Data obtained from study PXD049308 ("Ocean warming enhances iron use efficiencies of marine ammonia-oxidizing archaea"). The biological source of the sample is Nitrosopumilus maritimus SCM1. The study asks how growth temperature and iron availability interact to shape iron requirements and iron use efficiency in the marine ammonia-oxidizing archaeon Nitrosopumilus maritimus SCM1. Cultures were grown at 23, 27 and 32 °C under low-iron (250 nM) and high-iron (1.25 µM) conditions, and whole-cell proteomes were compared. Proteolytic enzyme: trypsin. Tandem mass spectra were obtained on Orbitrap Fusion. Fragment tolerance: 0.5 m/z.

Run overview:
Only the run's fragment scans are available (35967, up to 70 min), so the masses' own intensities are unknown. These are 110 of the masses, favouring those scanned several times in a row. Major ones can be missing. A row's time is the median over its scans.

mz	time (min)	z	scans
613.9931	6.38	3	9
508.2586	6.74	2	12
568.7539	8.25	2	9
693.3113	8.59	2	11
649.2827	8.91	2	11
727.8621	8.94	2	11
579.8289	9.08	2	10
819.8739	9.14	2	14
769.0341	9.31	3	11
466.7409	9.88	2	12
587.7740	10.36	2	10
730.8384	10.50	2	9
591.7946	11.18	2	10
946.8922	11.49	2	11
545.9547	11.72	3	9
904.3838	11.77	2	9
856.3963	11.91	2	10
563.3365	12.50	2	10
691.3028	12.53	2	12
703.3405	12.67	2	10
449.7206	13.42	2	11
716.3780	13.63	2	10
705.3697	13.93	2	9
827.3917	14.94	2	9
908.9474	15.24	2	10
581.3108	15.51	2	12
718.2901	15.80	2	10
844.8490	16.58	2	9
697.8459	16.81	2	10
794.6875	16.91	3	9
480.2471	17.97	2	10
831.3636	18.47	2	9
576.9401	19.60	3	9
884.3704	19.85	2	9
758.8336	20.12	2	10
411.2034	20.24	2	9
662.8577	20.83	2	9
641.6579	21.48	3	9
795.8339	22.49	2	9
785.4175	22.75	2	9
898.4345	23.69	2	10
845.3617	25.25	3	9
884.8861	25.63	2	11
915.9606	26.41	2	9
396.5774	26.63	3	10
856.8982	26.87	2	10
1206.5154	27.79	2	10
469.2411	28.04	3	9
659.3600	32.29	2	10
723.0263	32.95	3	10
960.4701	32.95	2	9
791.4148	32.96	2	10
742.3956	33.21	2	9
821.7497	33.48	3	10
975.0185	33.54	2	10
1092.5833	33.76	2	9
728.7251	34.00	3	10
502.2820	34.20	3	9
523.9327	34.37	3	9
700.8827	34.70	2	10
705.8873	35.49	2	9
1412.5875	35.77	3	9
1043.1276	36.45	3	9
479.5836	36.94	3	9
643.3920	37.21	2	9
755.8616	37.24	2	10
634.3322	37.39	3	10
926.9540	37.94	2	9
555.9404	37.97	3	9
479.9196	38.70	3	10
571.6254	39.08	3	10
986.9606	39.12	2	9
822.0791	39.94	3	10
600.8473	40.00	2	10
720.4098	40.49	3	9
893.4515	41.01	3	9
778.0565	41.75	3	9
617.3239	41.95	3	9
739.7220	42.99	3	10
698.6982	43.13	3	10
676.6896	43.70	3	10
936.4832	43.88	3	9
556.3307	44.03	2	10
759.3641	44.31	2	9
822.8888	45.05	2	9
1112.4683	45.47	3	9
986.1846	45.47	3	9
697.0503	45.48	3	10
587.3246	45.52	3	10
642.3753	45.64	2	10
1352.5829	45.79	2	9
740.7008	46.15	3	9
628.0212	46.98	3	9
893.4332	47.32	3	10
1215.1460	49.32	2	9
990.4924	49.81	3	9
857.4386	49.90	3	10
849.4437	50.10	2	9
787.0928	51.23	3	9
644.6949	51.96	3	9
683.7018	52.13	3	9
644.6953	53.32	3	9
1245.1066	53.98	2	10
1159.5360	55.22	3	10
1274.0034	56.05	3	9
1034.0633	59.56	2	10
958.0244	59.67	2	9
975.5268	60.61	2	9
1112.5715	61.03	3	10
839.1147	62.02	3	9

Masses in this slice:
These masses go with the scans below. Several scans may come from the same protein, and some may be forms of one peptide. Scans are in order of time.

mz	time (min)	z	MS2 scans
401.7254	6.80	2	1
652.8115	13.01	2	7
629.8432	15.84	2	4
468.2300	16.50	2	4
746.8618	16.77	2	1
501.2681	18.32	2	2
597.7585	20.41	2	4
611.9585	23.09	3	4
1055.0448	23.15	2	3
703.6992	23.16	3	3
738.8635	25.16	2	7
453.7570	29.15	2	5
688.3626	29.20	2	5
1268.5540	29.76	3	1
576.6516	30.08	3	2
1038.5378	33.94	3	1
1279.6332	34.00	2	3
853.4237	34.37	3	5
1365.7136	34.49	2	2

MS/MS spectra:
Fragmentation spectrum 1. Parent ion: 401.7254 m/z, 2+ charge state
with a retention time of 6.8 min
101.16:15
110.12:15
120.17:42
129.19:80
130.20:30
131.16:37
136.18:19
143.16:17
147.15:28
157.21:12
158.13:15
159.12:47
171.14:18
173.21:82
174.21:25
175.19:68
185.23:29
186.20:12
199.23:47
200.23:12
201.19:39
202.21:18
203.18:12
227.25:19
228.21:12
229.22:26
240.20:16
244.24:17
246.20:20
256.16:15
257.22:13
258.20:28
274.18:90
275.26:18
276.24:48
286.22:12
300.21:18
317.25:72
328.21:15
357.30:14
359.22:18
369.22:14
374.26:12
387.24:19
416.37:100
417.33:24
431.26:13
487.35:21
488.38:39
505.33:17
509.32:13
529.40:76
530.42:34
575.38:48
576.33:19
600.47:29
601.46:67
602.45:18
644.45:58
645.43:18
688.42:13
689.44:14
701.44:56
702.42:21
Ion assignments:
131.16	a2
157.21	y1-H2O
158.13	y1-NH3
159.12	b2
175.19	y1
229.22	y2-NH3
246.20	y2 or a3
256.16	b3-H2O
274.18	b3
300.21	y3-NH3
317.25	y3
369.22	b4-H2O
387.24	b4
416.37	y4
417.33	y4 M+1
529.40	y5
530.42	y5 M+1
644.45	y6
645.43	y6 M+1
701.44	y7
702.42	y7 M+1
Proposed sequence: TGDLVAAR [high]
Protein: Exosome complex component Rrp4 (rrp4, A9A5C8)

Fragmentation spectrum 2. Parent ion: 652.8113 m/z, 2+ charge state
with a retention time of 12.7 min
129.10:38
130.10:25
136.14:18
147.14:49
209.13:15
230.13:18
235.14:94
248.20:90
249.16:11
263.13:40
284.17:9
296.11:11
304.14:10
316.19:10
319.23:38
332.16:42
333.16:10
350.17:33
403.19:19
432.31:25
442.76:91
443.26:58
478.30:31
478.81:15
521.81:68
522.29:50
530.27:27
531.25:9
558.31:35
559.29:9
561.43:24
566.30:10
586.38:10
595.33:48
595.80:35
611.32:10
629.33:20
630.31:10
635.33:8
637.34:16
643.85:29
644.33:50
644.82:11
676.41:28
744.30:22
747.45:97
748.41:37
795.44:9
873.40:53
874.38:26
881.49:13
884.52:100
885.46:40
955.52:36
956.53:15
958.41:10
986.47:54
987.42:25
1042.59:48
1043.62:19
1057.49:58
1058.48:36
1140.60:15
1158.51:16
Ion assignments:
129.10	y1-H2O
147.14	y1
230.13	y2-H2O
235.14	a2
248.20	y2
263.13	b2
319.23	y3
332.16	b3-H2O
350.17	b3
403.19	b4-H2O
432.31	y4
442.76	y8²⁺
478.30	y9²⁺
521.81	y10²⁺
530.27	a5
558.31	b5
559.29	b5 M+1
561.43	y5
586.38	y11-H2O²⁺
595.33	y11²⁺
611.32	b6-H2O
629.33	b6
630.31	b6 M+1
643.85	precursor-H2O²⁺
676.41	y6
744.30	b7
747.45	y7
748.41	y7 M+1
873.40	b8
874.38	b8 M+1
884.52	y8
885.46	y8 M+1
955.52	y9
956.53	y9 M+1
986.47	b9
987.42	b9 M+1
1042.59	y10
1043.62	y10 M+1
1057.49	b10
1058.48	b10 M+1
1140.60	b11-H2O
1158.51	b11
Proposed sequence: DFSAHADELATK [high]
Protein: Exosome complex component Rrp4 (rrp4, A9A5C8)

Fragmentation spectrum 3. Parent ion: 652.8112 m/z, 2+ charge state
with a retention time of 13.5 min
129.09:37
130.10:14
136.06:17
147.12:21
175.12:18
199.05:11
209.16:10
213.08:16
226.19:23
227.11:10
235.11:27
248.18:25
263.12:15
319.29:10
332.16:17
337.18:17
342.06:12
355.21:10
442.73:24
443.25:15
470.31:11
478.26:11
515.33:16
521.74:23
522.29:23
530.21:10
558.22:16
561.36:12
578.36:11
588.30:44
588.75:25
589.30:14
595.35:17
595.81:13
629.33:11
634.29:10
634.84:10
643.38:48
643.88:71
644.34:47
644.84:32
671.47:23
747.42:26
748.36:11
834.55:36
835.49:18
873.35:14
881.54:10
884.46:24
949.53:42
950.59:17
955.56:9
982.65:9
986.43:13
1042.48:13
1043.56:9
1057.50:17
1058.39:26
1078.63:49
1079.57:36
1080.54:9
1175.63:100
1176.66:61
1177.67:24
Same precursor as scan 2. The peaks in common include that scan's y7, y8, y8²⁺, y9, y9²⁺, y10, y10²⁺ and y11²⁺.
Ion assignments:
129.09	y1-H2O
147.12	y1
235.11	a2
248.18	y2
263.12	b2
319.29	y3
332.16	b3-H2O
442.73	y8²⁺
478.26	y9²⁺
521.74	y10²⁺
530.21	a5
558.22	b5
561.36	y5
595.35	y11²⁺
629.33	b6
643.88	precursor-H2O²⁺
747.42	y7
748.36	y7 M+1
873.35	b8
884.46	y8
955.56	y9
986.43	b9
1042.48	y10
1043.56	y10 M+1
1057.50	b10
Proposed sequence: DFSAHADELATK [high]
Protein: Exosome complex component Rrp4 (rrp4, A9A5C8)

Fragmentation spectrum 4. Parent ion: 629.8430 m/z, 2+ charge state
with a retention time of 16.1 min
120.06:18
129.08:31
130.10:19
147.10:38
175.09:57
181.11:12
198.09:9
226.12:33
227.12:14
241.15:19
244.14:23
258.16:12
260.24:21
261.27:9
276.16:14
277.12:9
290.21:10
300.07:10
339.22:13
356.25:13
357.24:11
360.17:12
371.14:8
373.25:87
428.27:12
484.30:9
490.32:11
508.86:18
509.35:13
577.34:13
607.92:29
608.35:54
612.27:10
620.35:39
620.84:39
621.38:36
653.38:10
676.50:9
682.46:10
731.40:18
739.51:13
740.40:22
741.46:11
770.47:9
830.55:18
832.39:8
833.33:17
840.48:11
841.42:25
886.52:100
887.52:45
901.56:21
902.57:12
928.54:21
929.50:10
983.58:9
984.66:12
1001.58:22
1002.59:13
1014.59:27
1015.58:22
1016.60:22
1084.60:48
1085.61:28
Ion assignments:
175.09	y1
241.15	b2-NH3
258.16	b2
290.21	y2
356.25	b3-NH3
360.17	y3-NH3
373.25	b3
490.32	y4
577.34	y5
620.84	precursor-H2O²⁺
676.50	y6
682.46	b6
886.52	y8
887.52	y8 M+1
983.58	y9-H2O
1001.58	y9
1002.59	y9 M+1
1084.60	b10
1085.61	b10 M+1
Proposed sequence: TRDPLVSISDR [high]
Protein: Exosome complex component Rrp4 (rrp4, A9A5C8)

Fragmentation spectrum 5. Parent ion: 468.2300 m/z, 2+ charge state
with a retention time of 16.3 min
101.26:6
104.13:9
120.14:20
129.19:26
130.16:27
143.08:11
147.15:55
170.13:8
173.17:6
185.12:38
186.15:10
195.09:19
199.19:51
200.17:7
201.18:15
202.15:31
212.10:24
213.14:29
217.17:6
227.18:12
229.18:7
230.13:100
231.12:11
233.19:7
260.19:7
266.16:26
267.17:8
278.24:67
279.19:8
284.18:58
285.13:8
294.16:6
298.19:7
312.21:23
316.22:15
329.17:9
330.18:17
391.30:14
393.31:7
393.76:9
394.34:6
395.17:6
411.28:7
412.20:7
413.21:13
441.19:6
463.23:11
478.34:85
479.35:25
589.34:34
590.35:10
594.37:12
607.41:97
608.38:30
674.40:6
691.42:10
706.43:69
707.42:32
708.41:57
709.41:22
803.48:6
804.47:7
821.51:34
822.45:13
Ion assignments:
104.13	immonium M
129.19	y1-H2O
130.16	y1-NH3
147.15	y1
202.15	a2
212.10	b2-H2O
213.14	b2-NH3
230.13	b2
260.19	y2-H2O
278.24	y2
312.21	b3-NH3
329.17	b3
391.30	y3
441.19	b4-NH3
478.34	y4
479.35	y4 M+1
607.41	y5
608.38	y5 M+1
706.43	y6
707.42	y6 M+1
803.48	y7-NH3
Proposed sequence: DNVESLMK [high]
Protein: Geranylgeranyl reductase (Nmar_1514, A9A4V6)

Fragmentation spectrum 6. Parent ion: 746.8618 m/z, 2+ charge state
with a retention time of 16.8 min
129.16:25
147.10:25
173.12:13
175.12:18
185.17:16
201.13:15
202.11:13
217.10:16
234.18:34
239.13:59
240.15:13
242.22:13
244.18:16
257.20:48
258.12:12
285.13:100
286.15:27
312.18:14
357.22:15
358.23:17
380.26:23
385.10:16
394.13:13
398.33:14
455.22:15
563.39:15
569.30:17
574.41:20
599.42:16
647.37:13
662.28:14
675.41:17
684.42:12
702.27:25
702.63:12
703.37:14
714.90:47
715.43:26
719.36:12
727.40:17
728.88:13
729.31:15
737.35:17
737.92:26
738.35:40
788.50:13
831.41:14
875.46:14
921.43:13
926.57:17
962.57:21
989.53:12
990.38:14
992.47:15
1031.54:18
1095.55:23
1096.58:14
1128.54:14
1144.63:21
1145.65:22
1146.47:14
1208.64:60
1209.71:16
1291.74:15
Ion assignments:
129.16	y1-H2O
147.10	y1
217.10	y2-NH3
234.18	y2
257.20	a2
285.13	b2
380.26	b3-H2O
398.33	b3
455.22	b4
563.39	y5
569.30	b5
662.28	y6
738.35	precursor-H2O²⁺
831.41	b7
1095.55	y10
1096.58	y10 M+1
1128.54	b10-H2O
1208.64	y11
1209.71	y11 M+1
Proposed sequence: HFLGNM(ox)DVESISK [high]
Protein: Geranylgeranyl reductase (Nmar_1514, A9A4V6)

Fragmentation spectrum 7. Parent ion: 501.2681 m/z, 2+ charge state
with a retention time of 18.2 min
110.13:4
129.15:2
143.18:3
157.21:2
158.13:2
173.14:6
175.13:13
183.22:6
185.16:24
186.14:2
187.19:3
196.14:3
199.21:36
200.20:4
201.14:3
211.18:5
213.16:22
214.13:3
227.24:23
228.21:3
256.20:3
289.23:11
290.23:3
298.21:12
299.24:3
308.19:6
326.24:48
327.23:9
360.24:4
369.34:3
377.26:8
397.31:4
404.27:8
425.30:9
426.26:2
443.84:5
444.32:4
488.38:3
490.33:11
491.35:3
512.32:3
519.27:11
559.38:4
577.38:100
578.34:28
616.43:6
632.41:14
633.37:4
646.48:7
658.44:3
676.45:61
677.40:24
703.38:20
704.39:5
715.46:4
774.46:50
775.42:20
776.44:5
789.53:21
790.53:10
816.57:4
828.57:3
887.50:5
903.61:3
Relative to scan 4, this peptide measures about 257.15 Da lighter. The peaks in common include that scan's y1, y2, y4, y5 and y6. Moved by the same mass: scan 4's b6 to 425.30 (b4 here).
Ion assignments:
157.21	y1-H2O
175.13	y1
185.16	a2
213.16	b2
289.23	y5²⁺
290.23	y2
298.21	a3
308.19	b3-H2O
326.24	b3
360.24	y3-NH3
377.26	y3
397.31	a4
425.30	b4
426.26	b4 M+1
443.84	y8²⁺
490.33	y4
491.35	y4 M+1
512.32	b5
559.38	y5-H2O
577.38	y5
578.34	y5 M+1
658.44	y6-H2O
676.45	y6
677.40	y6 M+1
789.53	y7
790.53	y7 M+1
Proposed sequence: DPLVSISDR [high]
Protein: Exosome complex component Rrp4 (rrp4, A9A5C8)

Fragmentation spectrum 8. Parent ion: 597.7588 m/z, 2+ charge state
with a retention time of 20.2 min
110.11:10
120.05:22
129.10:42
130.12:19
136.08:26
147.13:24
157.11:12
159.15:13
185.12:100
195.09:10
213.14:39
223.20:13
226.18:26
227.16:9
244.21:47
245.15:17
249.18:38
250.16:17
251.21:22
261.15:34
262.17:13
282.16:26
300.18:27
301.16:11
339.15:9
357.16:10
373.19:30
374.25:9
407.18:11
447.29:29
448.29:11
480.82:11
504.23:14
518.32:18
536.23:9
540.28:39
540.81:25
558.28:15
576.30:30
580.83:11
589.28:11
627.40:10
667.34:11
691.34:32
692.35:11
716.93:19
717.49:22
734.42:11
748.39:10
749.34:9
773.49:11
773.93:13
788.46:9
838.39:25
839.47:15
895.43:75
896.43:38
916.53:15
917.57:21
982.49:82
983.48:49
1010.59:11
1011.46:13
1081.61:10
Ion assignments:
120.05	immonium F
129.10	y1-H2O
147.13	y1
159.15	immonium W
185.12	a2
195.09	b2-H2O
213.14	b2
244.21	y2-NH3
261.15	y2
282.16	b3-H2O
300.18	b3
339.15	b4-H2O
357.16	b4
447.29	y3
448.29	y3 M+1
504.23	b5
540.28	y9²⁺
558.28	y4-H2O
576.30	y4
691.34	y5
692.35	y5 M+1
748.39	b7
838.39	y6
839.47	y6 M+1
895.43	y7
896.43	y7 M+1
982.49	y8
983.48	y8 M+1
Proposed sequence: DPSGFDEWNK [high]
Protein: Geranylgeranyl reductase (Nmar_1514, A9A4V6)

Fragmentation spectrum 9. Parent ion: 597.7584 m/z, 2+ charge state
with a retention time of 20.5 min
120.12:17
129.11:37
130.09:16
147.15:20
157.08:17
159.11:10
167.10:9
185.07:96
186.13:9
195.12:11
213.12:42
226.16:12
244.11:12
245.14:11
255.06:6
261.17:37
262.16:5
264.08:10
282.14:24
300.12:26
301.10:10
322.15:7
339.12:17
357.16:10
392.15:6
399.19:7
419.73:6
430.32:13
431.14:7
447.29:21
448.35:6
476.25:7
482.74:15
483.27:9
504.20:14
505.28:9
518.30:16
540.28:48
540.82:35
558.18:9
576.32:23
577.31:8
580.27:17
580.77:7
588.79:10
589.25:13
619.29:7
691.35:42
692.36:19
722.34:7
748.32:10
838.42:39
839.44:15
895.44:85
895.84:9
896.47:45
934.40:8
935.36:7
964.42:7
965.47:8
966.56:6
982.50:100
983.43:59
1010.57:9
Same precursor as scan 8 and at about the same time. Recurring here: scan 8's y2, y3, y4, y5, y6, y7, y8 and y9²⁺.
Ion assignments:
120.12	immonium F
129.11	y1-H2O
147.15	y1
159.11	immonium W
185.07	a2
195.12	b2-H2O
213.12	b2
261.17	y2
282.14	b3-H2O
300.12	b3
339.12	b4-H2O
357.16	b4
419.73	y6²⁺
430.32	y3-NH3
447.29	y3
476.25	a5
504.20	b5
540.28	y9²⁺
576.32	y4
577.31	y4 M+1
588.79	precursor-H2O²⁺
619.29	b6
691.35	y5
692.36	y5 M+1
748.32	b7
838.42	y6
839.44	y6 M+1
895.44	y7
934.40	b8
964.42	y8-H2O
965.47	y8-NH3
966.56	y8-NH3 M+1
982.50	y8
983.43	y8 M+1
Proposed sequence: DPSGFDEWNK [high]
Protein: Geranylgeranyl reductase (Nmar_1514, A9A4V6)

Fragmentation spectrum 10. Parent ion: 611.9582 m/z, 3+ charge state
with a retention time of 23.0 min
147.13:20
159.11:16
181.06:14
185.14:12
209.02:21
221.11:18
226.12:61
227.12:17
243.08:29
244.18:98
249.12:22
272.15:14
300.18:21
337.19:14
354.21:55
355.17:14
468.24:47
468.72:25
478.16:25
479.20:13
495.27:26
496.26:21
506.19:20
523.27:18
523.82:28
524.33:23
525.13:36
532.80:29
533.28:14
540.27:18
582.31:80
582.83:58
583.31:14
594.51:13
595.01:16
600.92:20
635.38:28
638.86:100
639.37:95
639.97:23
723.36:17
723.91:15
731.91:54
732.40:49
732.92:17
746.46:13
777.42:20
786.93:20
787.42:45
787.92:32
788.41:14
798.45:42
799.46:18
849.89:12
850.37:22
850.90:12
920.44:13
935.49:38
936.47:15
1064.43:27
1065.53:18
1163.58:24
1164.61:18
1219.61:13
Ion assignments:
147.13	y1
159.11	immonium W
226.12	b2-H2O or y2-H2O
244.18	y2 or b2
354.21	b3-H2O
468.24	y7²⁺
523.82	y8-H2O²⁺
532.80	y8²⁺
540.27	b4-H2O
582.31	y9²⁺
635.38	y5
638.86	y10²⁺
731.91	y11²⁺
786.93	b12-H2O²⁺ or y12-H2O²⁺
798.45	y6
799.46	y6 M+1
935.49	y7
936.47	y7 M+1
1064.43	y8
1065.53	y8 M+1
1163.58	y9
1164.61	y9 M+1
Proposed sequence: ENQWLVEHYNNYPK [high]
Protein: Geranylgeranyl reductase (Nmar_1514, A9A4V6)

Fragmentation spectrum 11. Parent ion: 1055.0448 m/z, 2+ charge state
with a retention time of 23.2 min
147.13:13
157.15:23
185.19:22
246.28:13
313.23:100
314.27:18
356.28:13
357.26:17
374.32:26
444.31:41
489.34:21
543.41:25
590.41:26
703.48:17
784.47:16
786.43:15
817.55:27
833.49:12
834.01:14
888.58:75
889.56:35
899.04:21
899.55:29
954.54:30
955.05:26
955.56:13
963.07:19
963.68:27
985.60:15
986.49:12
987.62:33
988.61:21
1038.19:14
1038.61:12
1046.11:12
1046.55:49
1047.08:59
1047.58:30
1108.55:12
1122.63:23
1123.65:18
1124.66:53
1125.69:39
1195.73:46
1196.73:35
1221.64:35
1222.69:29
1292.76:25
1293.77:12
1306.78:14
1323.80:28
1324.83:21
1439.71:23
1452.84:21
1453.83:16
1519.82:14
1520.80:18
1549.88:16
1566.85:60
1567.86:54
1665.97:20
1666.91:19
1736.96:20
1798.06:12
Ion assignments:
147.13	y1
157.15	a2
185.19	b2
246.28	y2
313.23	b3
356.28	y3-H2O
357.26	y3-NH3
374.32	y3
444.31	b4
489.34	y4
543.41	b5
590.41	y5
703.48	y6
786.43	b7
817.55	y7
833.49	y15²⁺
888.58	y8
889.56	y8 M+1
899.04	y16²⁺
963.07	y17²⁺
985.60	b9
986.49	b9 M+1
987.62	y9
988.61	y9 M+1
1046.11	precursor-H2O²⁺
1122.63	b10
1123.65	b10 M+1
1124.66	y10
1125.69	y10 M+1
1195.73	y11
1196.73	y11 M+1
1221.64	b11
1222.69	b11 M+1
1292.76	b12
1293.77	b12 M+1
1306.78	y12-NH3
1323.80	y12
1324.83	y12 M+1
1452.84	y13
1453.83	y13 M+1
1519.82	b14
1549.88	y14-NH3
1566.85	y14
1567.86	y14 M+1
1665.97	y15
1666.91	y15 M+1
Proposed sequence: AIQMVNEQAHVANLTDQVK [high]
Protein: Exosome complex component Rrp4 (rrp4, A9A5C8)

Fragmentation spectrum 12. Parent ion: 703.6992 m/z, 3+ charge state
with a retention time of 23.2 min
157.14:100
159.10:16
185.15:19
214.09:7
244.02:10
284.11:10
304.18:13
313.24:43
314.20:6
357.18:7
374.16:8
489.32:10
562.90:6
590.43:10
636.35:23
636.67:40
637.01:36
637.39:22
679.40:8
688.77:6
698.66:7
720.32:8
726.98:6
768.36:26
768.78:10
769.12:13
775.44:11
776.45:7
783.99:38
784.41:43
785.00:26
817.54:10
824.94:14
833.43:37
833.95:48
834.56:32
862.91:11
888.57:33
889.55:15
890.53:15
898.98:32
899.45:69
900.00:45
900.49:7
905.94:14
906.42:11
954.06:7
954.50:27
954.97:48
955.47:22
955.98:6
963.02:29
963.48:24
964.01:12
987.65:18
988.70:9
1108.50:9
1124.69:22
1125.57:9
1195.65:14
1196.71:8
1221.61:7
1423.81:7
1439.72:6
Same neutral mass as scan 11, at another charge and at about the same time. The peaks in common include that scan's y7, y8, y9, y10, y11, y15²⁺, y16²⁺ and y17²⁺.
Ion assignments:
157.14	a2
185.15	b2
313.24	b3
374.16	y3
489.32	y4
562.90	y10²⁺
590.43	y5
726.98	y13²⁺
768.36	b7-H2O
783.99	y14²⁺
817.54	y7
833.43	y15²⁺
888.57	y8
889.55	y8 M+1
898.98	y16²⁺
954.06	y17-H2O²⁺
963.02	y17²⁺
987.65	y9
988.70	y9 M+1
1124.69	y10
1125.57	y10 M+1
1195.65	y11
1196.71	y11 M+1
1221.61	b11
Proposed sequence: AIQMVNEQAHVANLTDQVK [high]
Protein: Exosome complex component Rrp4 (rrp4, A9A5C8)

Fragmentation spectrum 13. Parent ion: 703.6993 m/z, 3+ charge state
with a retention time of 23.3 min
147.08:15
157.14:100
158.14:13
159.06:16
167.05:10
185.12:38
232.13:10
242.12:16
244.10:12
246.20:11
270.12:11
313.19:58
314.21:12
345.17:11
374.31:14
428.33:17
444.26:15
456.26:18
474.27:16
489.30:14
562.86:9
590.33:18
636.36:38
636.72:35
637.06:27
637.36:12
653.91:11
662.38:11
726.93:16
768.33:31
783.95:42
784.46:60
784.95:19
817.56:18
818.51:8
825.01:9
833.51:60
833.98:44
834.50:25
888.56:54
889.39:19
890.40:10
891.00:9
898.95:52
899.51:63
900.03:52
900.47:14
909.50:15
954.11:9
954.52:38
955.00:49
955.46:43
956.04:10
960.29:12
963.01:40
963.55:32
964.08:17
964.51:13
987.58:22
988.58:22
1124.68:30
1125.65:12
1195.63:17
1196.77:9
Same precursor as scan 12 and at about the same time. The peaks in common include that scan's y10, y10²⁺, y11, y13²⁺, y14²⁺, y15²⁺, y16²⁺ and y17²⁺.
Ion assignments:
147.08	y1
157.14	a2
167.05	b2-H2O
185.12	b2
246.20	y2
313.19	b3
374.31	y3
444.26	b4
489.30	y4
562.86	y10²⁺
590.33	y5
662.38	y12²⁺
726.93	y13²⁺
783.95	y14²⁺
817.56	y7
818.51	y7 M+1
833.51	y15²⁺
888.56	y8
889.39	y8 M+1
898.95	y16²⁺
954.11	y17-H2O²⁺
963.01	y17²⁺
987.58	y9
1124.68	y10
1125.65	y10 M+1
1195.63	y11
1196.77	y11 M+1
Proposed sequence: AIQMVNEQAHVANLTDQVK [high]
Protein: Exosome complex component Rrp4 (rrp4, A9A5C8)

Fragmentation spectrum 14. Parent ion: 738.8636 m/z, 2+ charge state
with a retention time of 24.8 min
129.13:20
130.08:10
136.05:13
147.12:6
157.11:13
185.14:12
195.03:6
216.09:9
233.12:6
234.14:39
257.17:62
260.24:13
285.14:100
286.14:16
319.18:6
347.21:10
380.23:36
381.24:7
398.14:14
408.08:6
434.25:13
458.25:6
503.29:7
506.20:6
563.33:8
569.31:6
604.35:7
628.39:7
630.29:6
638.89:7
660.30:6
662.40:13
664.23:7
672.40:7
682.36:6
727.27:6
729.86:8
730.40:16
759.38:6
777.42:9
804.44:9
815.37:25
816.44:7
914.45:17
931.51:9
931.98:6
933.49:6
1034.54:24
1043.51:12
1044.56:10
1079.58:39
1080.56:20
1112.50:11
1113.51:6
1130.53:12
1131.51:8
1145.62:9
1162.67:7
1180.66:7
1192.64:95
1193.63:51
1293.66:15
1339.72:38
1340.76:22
Compared with scan 6, this peptide measures about 16.00 Da lighter. The peaks in common include scan 6's b2, b3, b5, y1, y2, y5 and y6. Shifted by that mass: scan 6's b7 to 815.37, y10 to 1079.58, y11 to 1192.64.
Ion assignments:
129.13	y1-H2O
147.12	y1
216.09	y2-H2O
234.14	y2
257.17	a2
285.14	b2
347.21	y3
380.23	b3-H2O
398.14	b3
434.25	y4
563.33	y5
569.31	b5
662.40	y6
672.40	a6
682.36	b6-H2O
729.86	precursor-H2O²⁺
759.38	y7-H2O
777.42	y7
815.37	b7
816.44	b7 M+1
914.45	b8
1043.51	b9
1044.56	b9 M+1
1079.58	y10
1080.56	y10 M+1
1112.50	b10-H2O
1130.53	b10
1131.51	b10 M+1
1192.64	y11
1193.63	y11 M+1
1339.72	y12
1340.76	y12 M+1
Proposed sequence: HFLGNMDVESISK [high]
Protein: Geranylgeranyl reductase (Nmar_1514, A9A4V6)

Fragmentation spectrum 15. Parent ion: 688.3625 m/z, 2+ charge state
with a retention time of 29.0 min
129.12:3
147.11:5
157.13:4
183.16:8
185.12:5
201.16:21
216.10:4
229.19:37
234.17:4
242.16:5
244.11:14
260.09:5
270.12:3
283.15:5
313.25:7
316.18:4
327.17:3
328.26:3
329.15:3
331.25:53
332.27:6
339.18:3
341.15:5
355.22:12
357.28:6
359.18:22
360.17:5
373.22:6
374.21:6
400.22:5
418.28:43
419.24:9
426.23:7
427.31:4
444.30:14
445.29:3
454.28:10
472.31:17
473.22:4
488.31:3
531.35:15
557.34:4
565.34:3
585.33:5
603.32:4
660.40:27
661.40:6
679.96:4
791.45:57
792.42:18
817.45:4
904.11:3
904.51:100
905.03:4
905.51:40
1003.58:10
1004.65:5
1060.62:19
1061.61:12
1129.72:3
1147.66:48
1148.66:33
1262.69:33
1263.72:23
Ion assignments:
129.12	y1-H2O
147.11	y1
201.16	a2
216.10	y2-H2O
229.19	b2
234.17	y2
313.25	y3-H2O
316.18	b3
331.25	y3
355.22	b4-H2O
373.22	b4
400.22	y4-H2O
418.28	y4
419.24	y4 M+1
444.30	a5
454.28	b5-H2O
472.31	b5
473.22	b5 M+1
531.35	y5
557.34	a6
585.33	b6
660.40	y6
661.40	y6 M+1
791.45	y7
792.42	y7 M+1
817.45	a8
904.51	y8
1003.58	y9
1004.65	y9 M+1
1060.62	y10
1061.61	y10 M+1
1129.72	y11-H2O
1147.66	y11
1148.66	y11 M+1
1262.69	y12
1263.72	y12 M+1
Proposed sequence: IDSGVLMEISPSK [high]
Protein: Exosome complex component Rrp4 (rrp4, A9A5C8)

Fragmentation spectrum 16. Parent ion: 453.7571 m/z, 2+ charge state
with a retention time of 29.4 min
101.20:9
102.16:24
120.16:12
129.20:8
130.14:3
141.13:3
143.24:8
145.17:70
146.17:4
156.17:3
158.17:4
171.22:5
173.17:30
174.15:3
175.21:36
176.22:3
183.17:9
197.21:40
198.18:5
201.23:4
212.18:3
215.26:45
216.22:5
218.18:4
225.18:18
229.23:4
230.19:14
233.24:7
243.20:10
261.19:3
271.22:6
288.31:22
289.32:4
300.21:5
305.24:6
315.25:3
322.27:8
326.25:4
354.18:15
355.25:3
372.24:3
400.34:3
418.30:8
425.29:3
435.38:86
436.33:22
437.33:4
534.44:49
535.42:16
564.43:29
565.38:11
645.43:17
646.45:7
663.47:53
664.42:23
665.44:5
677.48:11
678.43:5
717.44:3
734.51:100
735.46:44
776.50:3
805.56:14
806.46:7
Ion assignments:
120.16	immonium F
145.17	a2
158.17	y1-NH3
173.17	b2
175.21	y1
212.18	b3-H2O
230.19	b3
305.24	y2-NH3
315.25	a4
322.27	y2
418.30	y3-NH3
435.38	y3
436.33	y3 M+1
564.43	y4
565.38	y4 M+1
677.48	y5
678.43	y5 M+1
717.44	y6-NH3
734.51	y6
735.46	y6 M+1
805.56	y7
806.46	y7 M+1
Proposed sequence: TAGLELFR [high]
Protein: Geranylgeranyl reductase (Nmar_1514, A9A4V6)

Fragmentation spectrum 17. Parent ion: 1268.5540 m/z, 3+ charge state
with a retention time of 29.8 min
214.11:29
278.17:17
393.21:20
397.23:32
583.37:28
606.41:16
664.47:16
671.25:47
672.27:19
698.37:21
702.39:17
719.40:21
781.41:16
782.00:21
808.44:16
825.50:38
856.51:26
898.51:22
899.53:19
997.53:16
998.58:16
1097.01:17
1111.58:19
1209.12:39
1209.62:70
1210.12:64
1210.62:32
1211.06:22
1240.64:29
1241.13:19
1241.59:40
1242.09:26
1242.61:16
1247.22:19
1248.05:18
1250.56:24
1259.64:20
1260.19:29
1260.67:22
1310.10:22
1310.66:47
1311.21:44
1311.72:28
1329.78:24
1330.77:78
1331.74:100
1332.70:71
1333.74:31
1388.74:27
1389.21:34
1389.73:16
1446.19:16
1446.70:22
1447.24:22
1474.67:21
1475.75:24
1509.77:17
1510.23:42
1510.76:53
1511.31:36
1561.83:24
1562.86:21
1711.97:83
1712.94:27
Ion assignments: -
Proposed sequence: not identified

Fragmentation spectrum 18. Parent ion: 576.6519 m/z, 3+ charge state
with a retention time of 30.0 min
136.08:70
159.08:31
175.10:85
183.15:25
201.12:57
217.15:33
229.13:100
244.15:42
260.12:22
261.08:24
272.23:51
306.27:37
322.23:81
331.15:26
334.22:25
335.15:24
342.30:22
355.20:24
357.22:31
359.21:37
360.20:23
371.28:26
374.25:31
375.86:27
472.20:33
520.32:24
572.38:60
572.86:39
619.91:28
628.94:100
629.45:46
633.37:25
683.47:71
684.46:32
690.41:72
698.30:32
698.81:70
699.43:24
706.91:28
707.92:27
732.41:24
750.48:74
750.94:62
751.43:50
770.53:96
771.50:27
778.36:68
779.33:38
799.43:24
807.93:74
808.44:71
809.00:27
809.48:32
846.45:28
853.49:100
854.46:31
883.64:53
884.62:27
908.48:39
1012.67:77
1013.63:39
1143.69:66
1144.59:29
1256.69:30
Against scan 15, this peptide measures about 352.22 Da heavier. The peaks in common include that scan's b2 and b5. Moved by the same mass: scan 15's y3 to 683.47 (y6 here), y4 to 770.53 (y7 here), y5 to 883.64 (y8 here), y6 to 1012.67 (y9 here), y7 to 1143.69 (y10 here).
Ion assignments:
175.10	y1
201.12	a2
229.13	b2
272.23	y2
342.30	y6²⁺
355.20	b4-H2O
371.28	y3
472.20	b5
619.91	y11-H2O²⁺
628.94	y11²⁺
683.47	y6
684.46	y6 M+1
706.91	y13²⁺
750.48	y14²⁺
770.53	y7
771.50	y7 M+1
807.93	y15²⁺
883.64	y8
884.62	y8 M+1
1012.67	y9
1013.63	y9 M+1
1143.69	y10
1144.59	y10 M+1
1256.69	y11
Proposed sequence: IDSGVLMEISPSKVPR [high]
Protein: Exosome complex component Rrp4 (rrp4, A9A5C8)

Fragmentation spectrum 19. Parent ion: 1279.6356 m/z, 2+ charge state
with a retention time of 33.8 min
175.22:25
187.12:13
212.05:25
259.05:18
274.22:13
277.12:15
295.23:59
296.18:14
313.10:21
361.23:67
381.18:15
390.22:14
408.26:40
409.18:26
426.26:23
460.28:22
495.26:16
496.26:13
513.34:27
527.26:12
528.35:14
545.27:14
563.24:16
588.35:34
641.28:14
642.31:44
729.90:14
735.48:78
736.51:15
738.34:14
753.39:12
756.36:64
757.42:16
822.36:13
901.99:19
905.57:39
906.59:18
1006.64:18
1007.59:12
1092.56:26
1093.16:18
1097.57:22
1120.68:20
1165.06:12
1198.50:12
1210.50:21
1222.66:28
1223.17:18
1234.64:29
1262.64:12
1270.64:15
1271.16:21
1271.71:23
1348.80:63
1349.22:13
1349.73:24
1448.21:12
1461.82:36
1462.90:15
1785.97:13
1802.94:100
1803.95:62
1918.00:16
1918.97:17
Ion assignments:
175.22	y1
212.05	b2
274.22	y2
295.23	b3-H2O
313.10	b3
361.23	y3
408.26	b4-H2O
426.26	b4
460.28	y4
495.26	b5-H2O
513.34	b5
588.35	y5
641.28	b6
735.48	y6
736.51	y6 M+1
738.34	b7-H2O
756.36	b7
757.42	b7 M+1
901.99	y16²⁺
905.57	y8
906.59	y8 M+1
1006.64	y9
1007.59	y9 M+1
1097.57	b10
1120.68	y10
1165.06	y21-H2O²⁺
1210.50	b11
1222.66	y22²⁺
1234.64	y11
1270.64	precursor-H2O²⁺
1348.80	y12
1461.82	y13
1462.90	y13 M+1
1785.97	y16-NH3
1802.94	y16
1803.95	y16 M+1
1918.00	y17
1918.97	y17 M+1
Proposed sequence: NPTLSQDPEDINNNTGIFQVSVR [high]
Protein: Geranylgeranyl reductase (Nmar_1514, A9A4V6)

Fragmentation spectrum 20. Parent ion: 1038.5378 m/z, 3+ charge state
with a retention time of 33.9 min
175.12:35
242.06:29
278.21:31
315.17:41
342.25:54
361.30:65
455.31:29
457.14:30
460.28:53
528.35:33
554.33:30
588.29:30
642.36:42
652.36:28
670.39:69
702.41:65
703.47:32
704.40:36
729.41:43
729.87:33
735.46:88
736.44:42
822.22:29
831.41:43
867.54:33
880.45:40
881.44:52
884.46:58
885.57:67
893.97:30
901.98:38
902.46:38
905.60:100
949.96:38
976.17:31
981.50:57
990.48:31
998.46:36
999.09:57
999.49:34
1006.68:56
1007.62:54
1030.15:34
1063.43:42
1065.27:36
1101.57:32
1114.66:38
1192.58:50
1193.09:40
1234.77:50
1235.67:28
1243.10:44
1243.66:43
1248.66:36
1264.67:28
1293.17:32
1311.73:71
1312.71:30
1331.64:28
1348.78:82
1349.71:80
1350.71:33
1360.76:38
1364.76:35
Compared with scan 19, this peptide measures about 555.33 Da heavier. The peaks in common include that scan's y4, y5, y6, y8, y9, y11, y12 and y16²⁺. Moved by the same mass: scan 19's b7 to 1311.73 (b12 here).
Ion assignments:
175.12	y1
315.17	b3
361.30	y3
460.28	y4
588.29	y5
652.36	b6-H2O
670.39	b6
735.46	y6
736.44	y6 M+1
901.98	y16²⁺
905.60	y8
1006.68	y9
1234.77	y11
1235.67	y11 M+1
1311.73	b12
1312.71	b12 M+1
1331.64	y12-NH3
1348.78	y12
1349.71	y12 M+1
Proposed sequence: NTVIKNPTLSQDPEDINNNTGIFQVSVR [high]
Protein: Geranylgeranyl reductase (Nmar_1514, A9A4V6)

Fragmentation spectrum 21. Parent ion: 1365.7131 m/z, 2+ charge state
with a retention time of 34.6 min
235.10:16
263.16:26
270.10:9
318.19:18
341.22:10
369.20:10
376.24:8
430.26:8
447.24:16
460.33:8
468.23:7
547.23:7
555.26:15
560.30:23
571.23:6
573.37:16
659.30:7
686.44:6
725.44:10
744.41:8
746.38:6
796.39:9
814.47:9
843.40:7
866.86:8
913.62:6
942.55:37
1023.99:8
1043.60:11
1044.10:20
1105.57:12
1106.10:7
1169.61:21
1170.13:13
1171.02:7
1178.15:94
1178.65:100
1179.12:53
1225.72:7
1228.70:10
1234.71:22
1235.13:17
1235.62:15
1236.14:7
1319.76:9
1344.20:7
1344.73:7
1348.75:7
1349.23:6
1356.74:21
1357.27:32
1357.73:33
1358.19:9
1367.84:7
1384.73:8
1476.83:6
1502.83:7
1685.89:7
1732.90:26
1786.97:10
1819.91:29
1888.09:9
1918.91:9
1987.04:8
Ion assignments:
235.10	a2
263.16	b2
318.19	y3
376.24	b3
430.26	y4-NH3
447.24	y4
560.30	y5
659.30	y6
744.41	b7
1043.60	y19²⁺
1178.15	y22²⁺
1225.72	y23-H2O²⁺
1228.70	y11
1234.71	y23²⁺
1356.74	precursor-H2O²⁺
1367.84	y12-NH3
1384.73	y12
1502.83	b14
1685.89	y15
1786.97	y16
1888.09	y17
1987.04	y18
Proposed sequence: YVIPGDVVTTGPFRPEQNTVLEGNK [high]
Protein: Exosome complex component Rrp4 (rrp4, A9A5C8)

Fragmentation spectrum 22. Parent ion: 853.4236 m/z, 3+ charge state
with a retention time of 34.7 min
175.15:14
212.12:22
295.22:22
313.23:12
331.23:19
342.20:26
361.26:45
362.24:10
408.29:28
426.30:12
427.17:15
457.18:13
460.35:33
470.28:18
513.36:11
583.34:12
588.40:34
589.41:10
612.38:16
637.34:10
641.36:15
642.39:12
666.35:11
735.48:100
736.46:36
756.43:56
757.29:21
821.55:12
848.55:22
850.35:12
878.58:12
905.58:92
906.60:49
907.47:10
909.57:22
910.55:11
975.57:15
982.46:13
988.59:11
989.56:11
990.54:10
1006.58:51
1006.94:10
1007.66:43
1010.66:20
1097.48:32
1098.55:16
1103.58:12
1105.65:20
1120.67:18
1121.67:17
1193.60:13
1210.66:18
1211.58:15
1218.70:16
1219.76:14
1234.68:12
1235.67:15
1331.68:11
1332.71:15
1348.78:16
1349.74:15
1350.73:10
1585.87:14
Same neutral mass as scan 19, at another charge. The peaks in common include that scan's y4, y5, y6, y8, y9, y10, y11 and y12.
Ion assignments:
175.15	y1
212.12	b2
295.22	b3-H2O
313.23	b3
361.26	y3
362.24	y3 M+1
408.29	b4-H2O
426.30	b4
460.35	y4
513.36	b5
588.40	y5
589.41	y5 M+1
641.36	b6
735.48	y6
736.46	y6 M+1
756.43	b7
757.29	b7 M+1
848.55	y7
905.58	y8
906.60	y8 M+1
982.46	b9
988.59	y9-H2O
989.56	y9-NH3
1006.58	y9
1097.48	b10
1098.55	b10 M+1
1120.67	y10
1193.60	b11-NH3
1210.66	b11
1211.58	b11 M+1
1234.68	y11
1331.68	y12-NH3
1348.78	y12
1349.74	y12 M+1
Proposed sequence: NPTLSQDPEDINNNTGIFQVSVR [high]
Protein: Geranylgeranyl reductase (Nmar_1514, A9A4V6)

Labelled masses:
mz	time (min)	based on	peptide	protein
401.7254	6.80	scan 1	TGDLVAAR	rrp4
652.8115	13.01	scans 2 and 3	DFSAHADELATK	rrp4
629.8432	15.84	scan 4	TRDPLVSISDR	rrp4
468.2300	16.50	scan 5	DNVESLMK	Geranylgeranyl reductase (A9A4V6)
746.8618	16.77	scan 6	HFLGNM(ox)DVESISK	Geranylgeranyl reductase (A9A4V6)
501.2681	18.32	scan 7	DPLVSISDR	rrp4
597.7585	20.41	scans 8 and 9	DPSGFDEWNK	Geranylgeranyl reductase (A9A4V6)
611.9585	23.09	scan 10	ENQWLVEHYNNYPK	Geranylgeranyl reductase (A9A4V6)
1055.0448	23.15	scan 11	AIQMVNEQAHVANLTDQVK	rrp4
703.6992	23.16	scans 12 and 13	AIQMVNEQAHVANLTDQVK	rrp4
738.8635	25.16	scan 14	HFLGNMDVESISK	Geranylgeranyl reductase (A9A4V6)
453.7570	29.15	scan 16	TAGLELFR	Geranylgeranyl reductase (A9A4V6)
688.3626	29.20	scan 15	IDSGVLMEISPSK	rrp4
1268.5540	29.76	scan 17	no label	-
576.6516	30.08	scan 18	IDSGVLMEISPSKVPR	rrp4
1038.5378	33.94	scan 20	NTVIKNPTLSQDPEDINNNTGIFQVSVR	Geranylgeranyl reductase (A9A4V6)
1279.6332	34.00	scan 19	NPTLSQDPEDINNNTGIFQVSVR	Geranylgeranyl reductase (A9A4V6)
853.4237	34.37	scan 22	NPTLSQDPEDINNNTGIFQVSVR	Geranylgeranyl reductase (A9A4V6)
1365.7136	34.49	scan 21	YVIPGDVVTTGPFRPEQNTVLEGNK	rrp4

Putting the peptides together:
- Scans 1, 2, 3, 4, 7, 11, 12, 13, 15, 18 and 21: 8 peptides of Exosome complex component Rrp4 (rrp4, A9A5C8). These scans cover residues 7-31, 97-108, 111-118, 125-135, 140-155 and 199-217 of its 226 residues.
- Scans 5, 6, 8, 9, 10, 14, 16, 19, 20 and 22: 7 peptides of Geranylgeranyl reductase (Nmar_1514, A9A4V6). These scans cover residues 262-269, 275-302, 374-381, 398-410 and 444-467 of its 485 residues.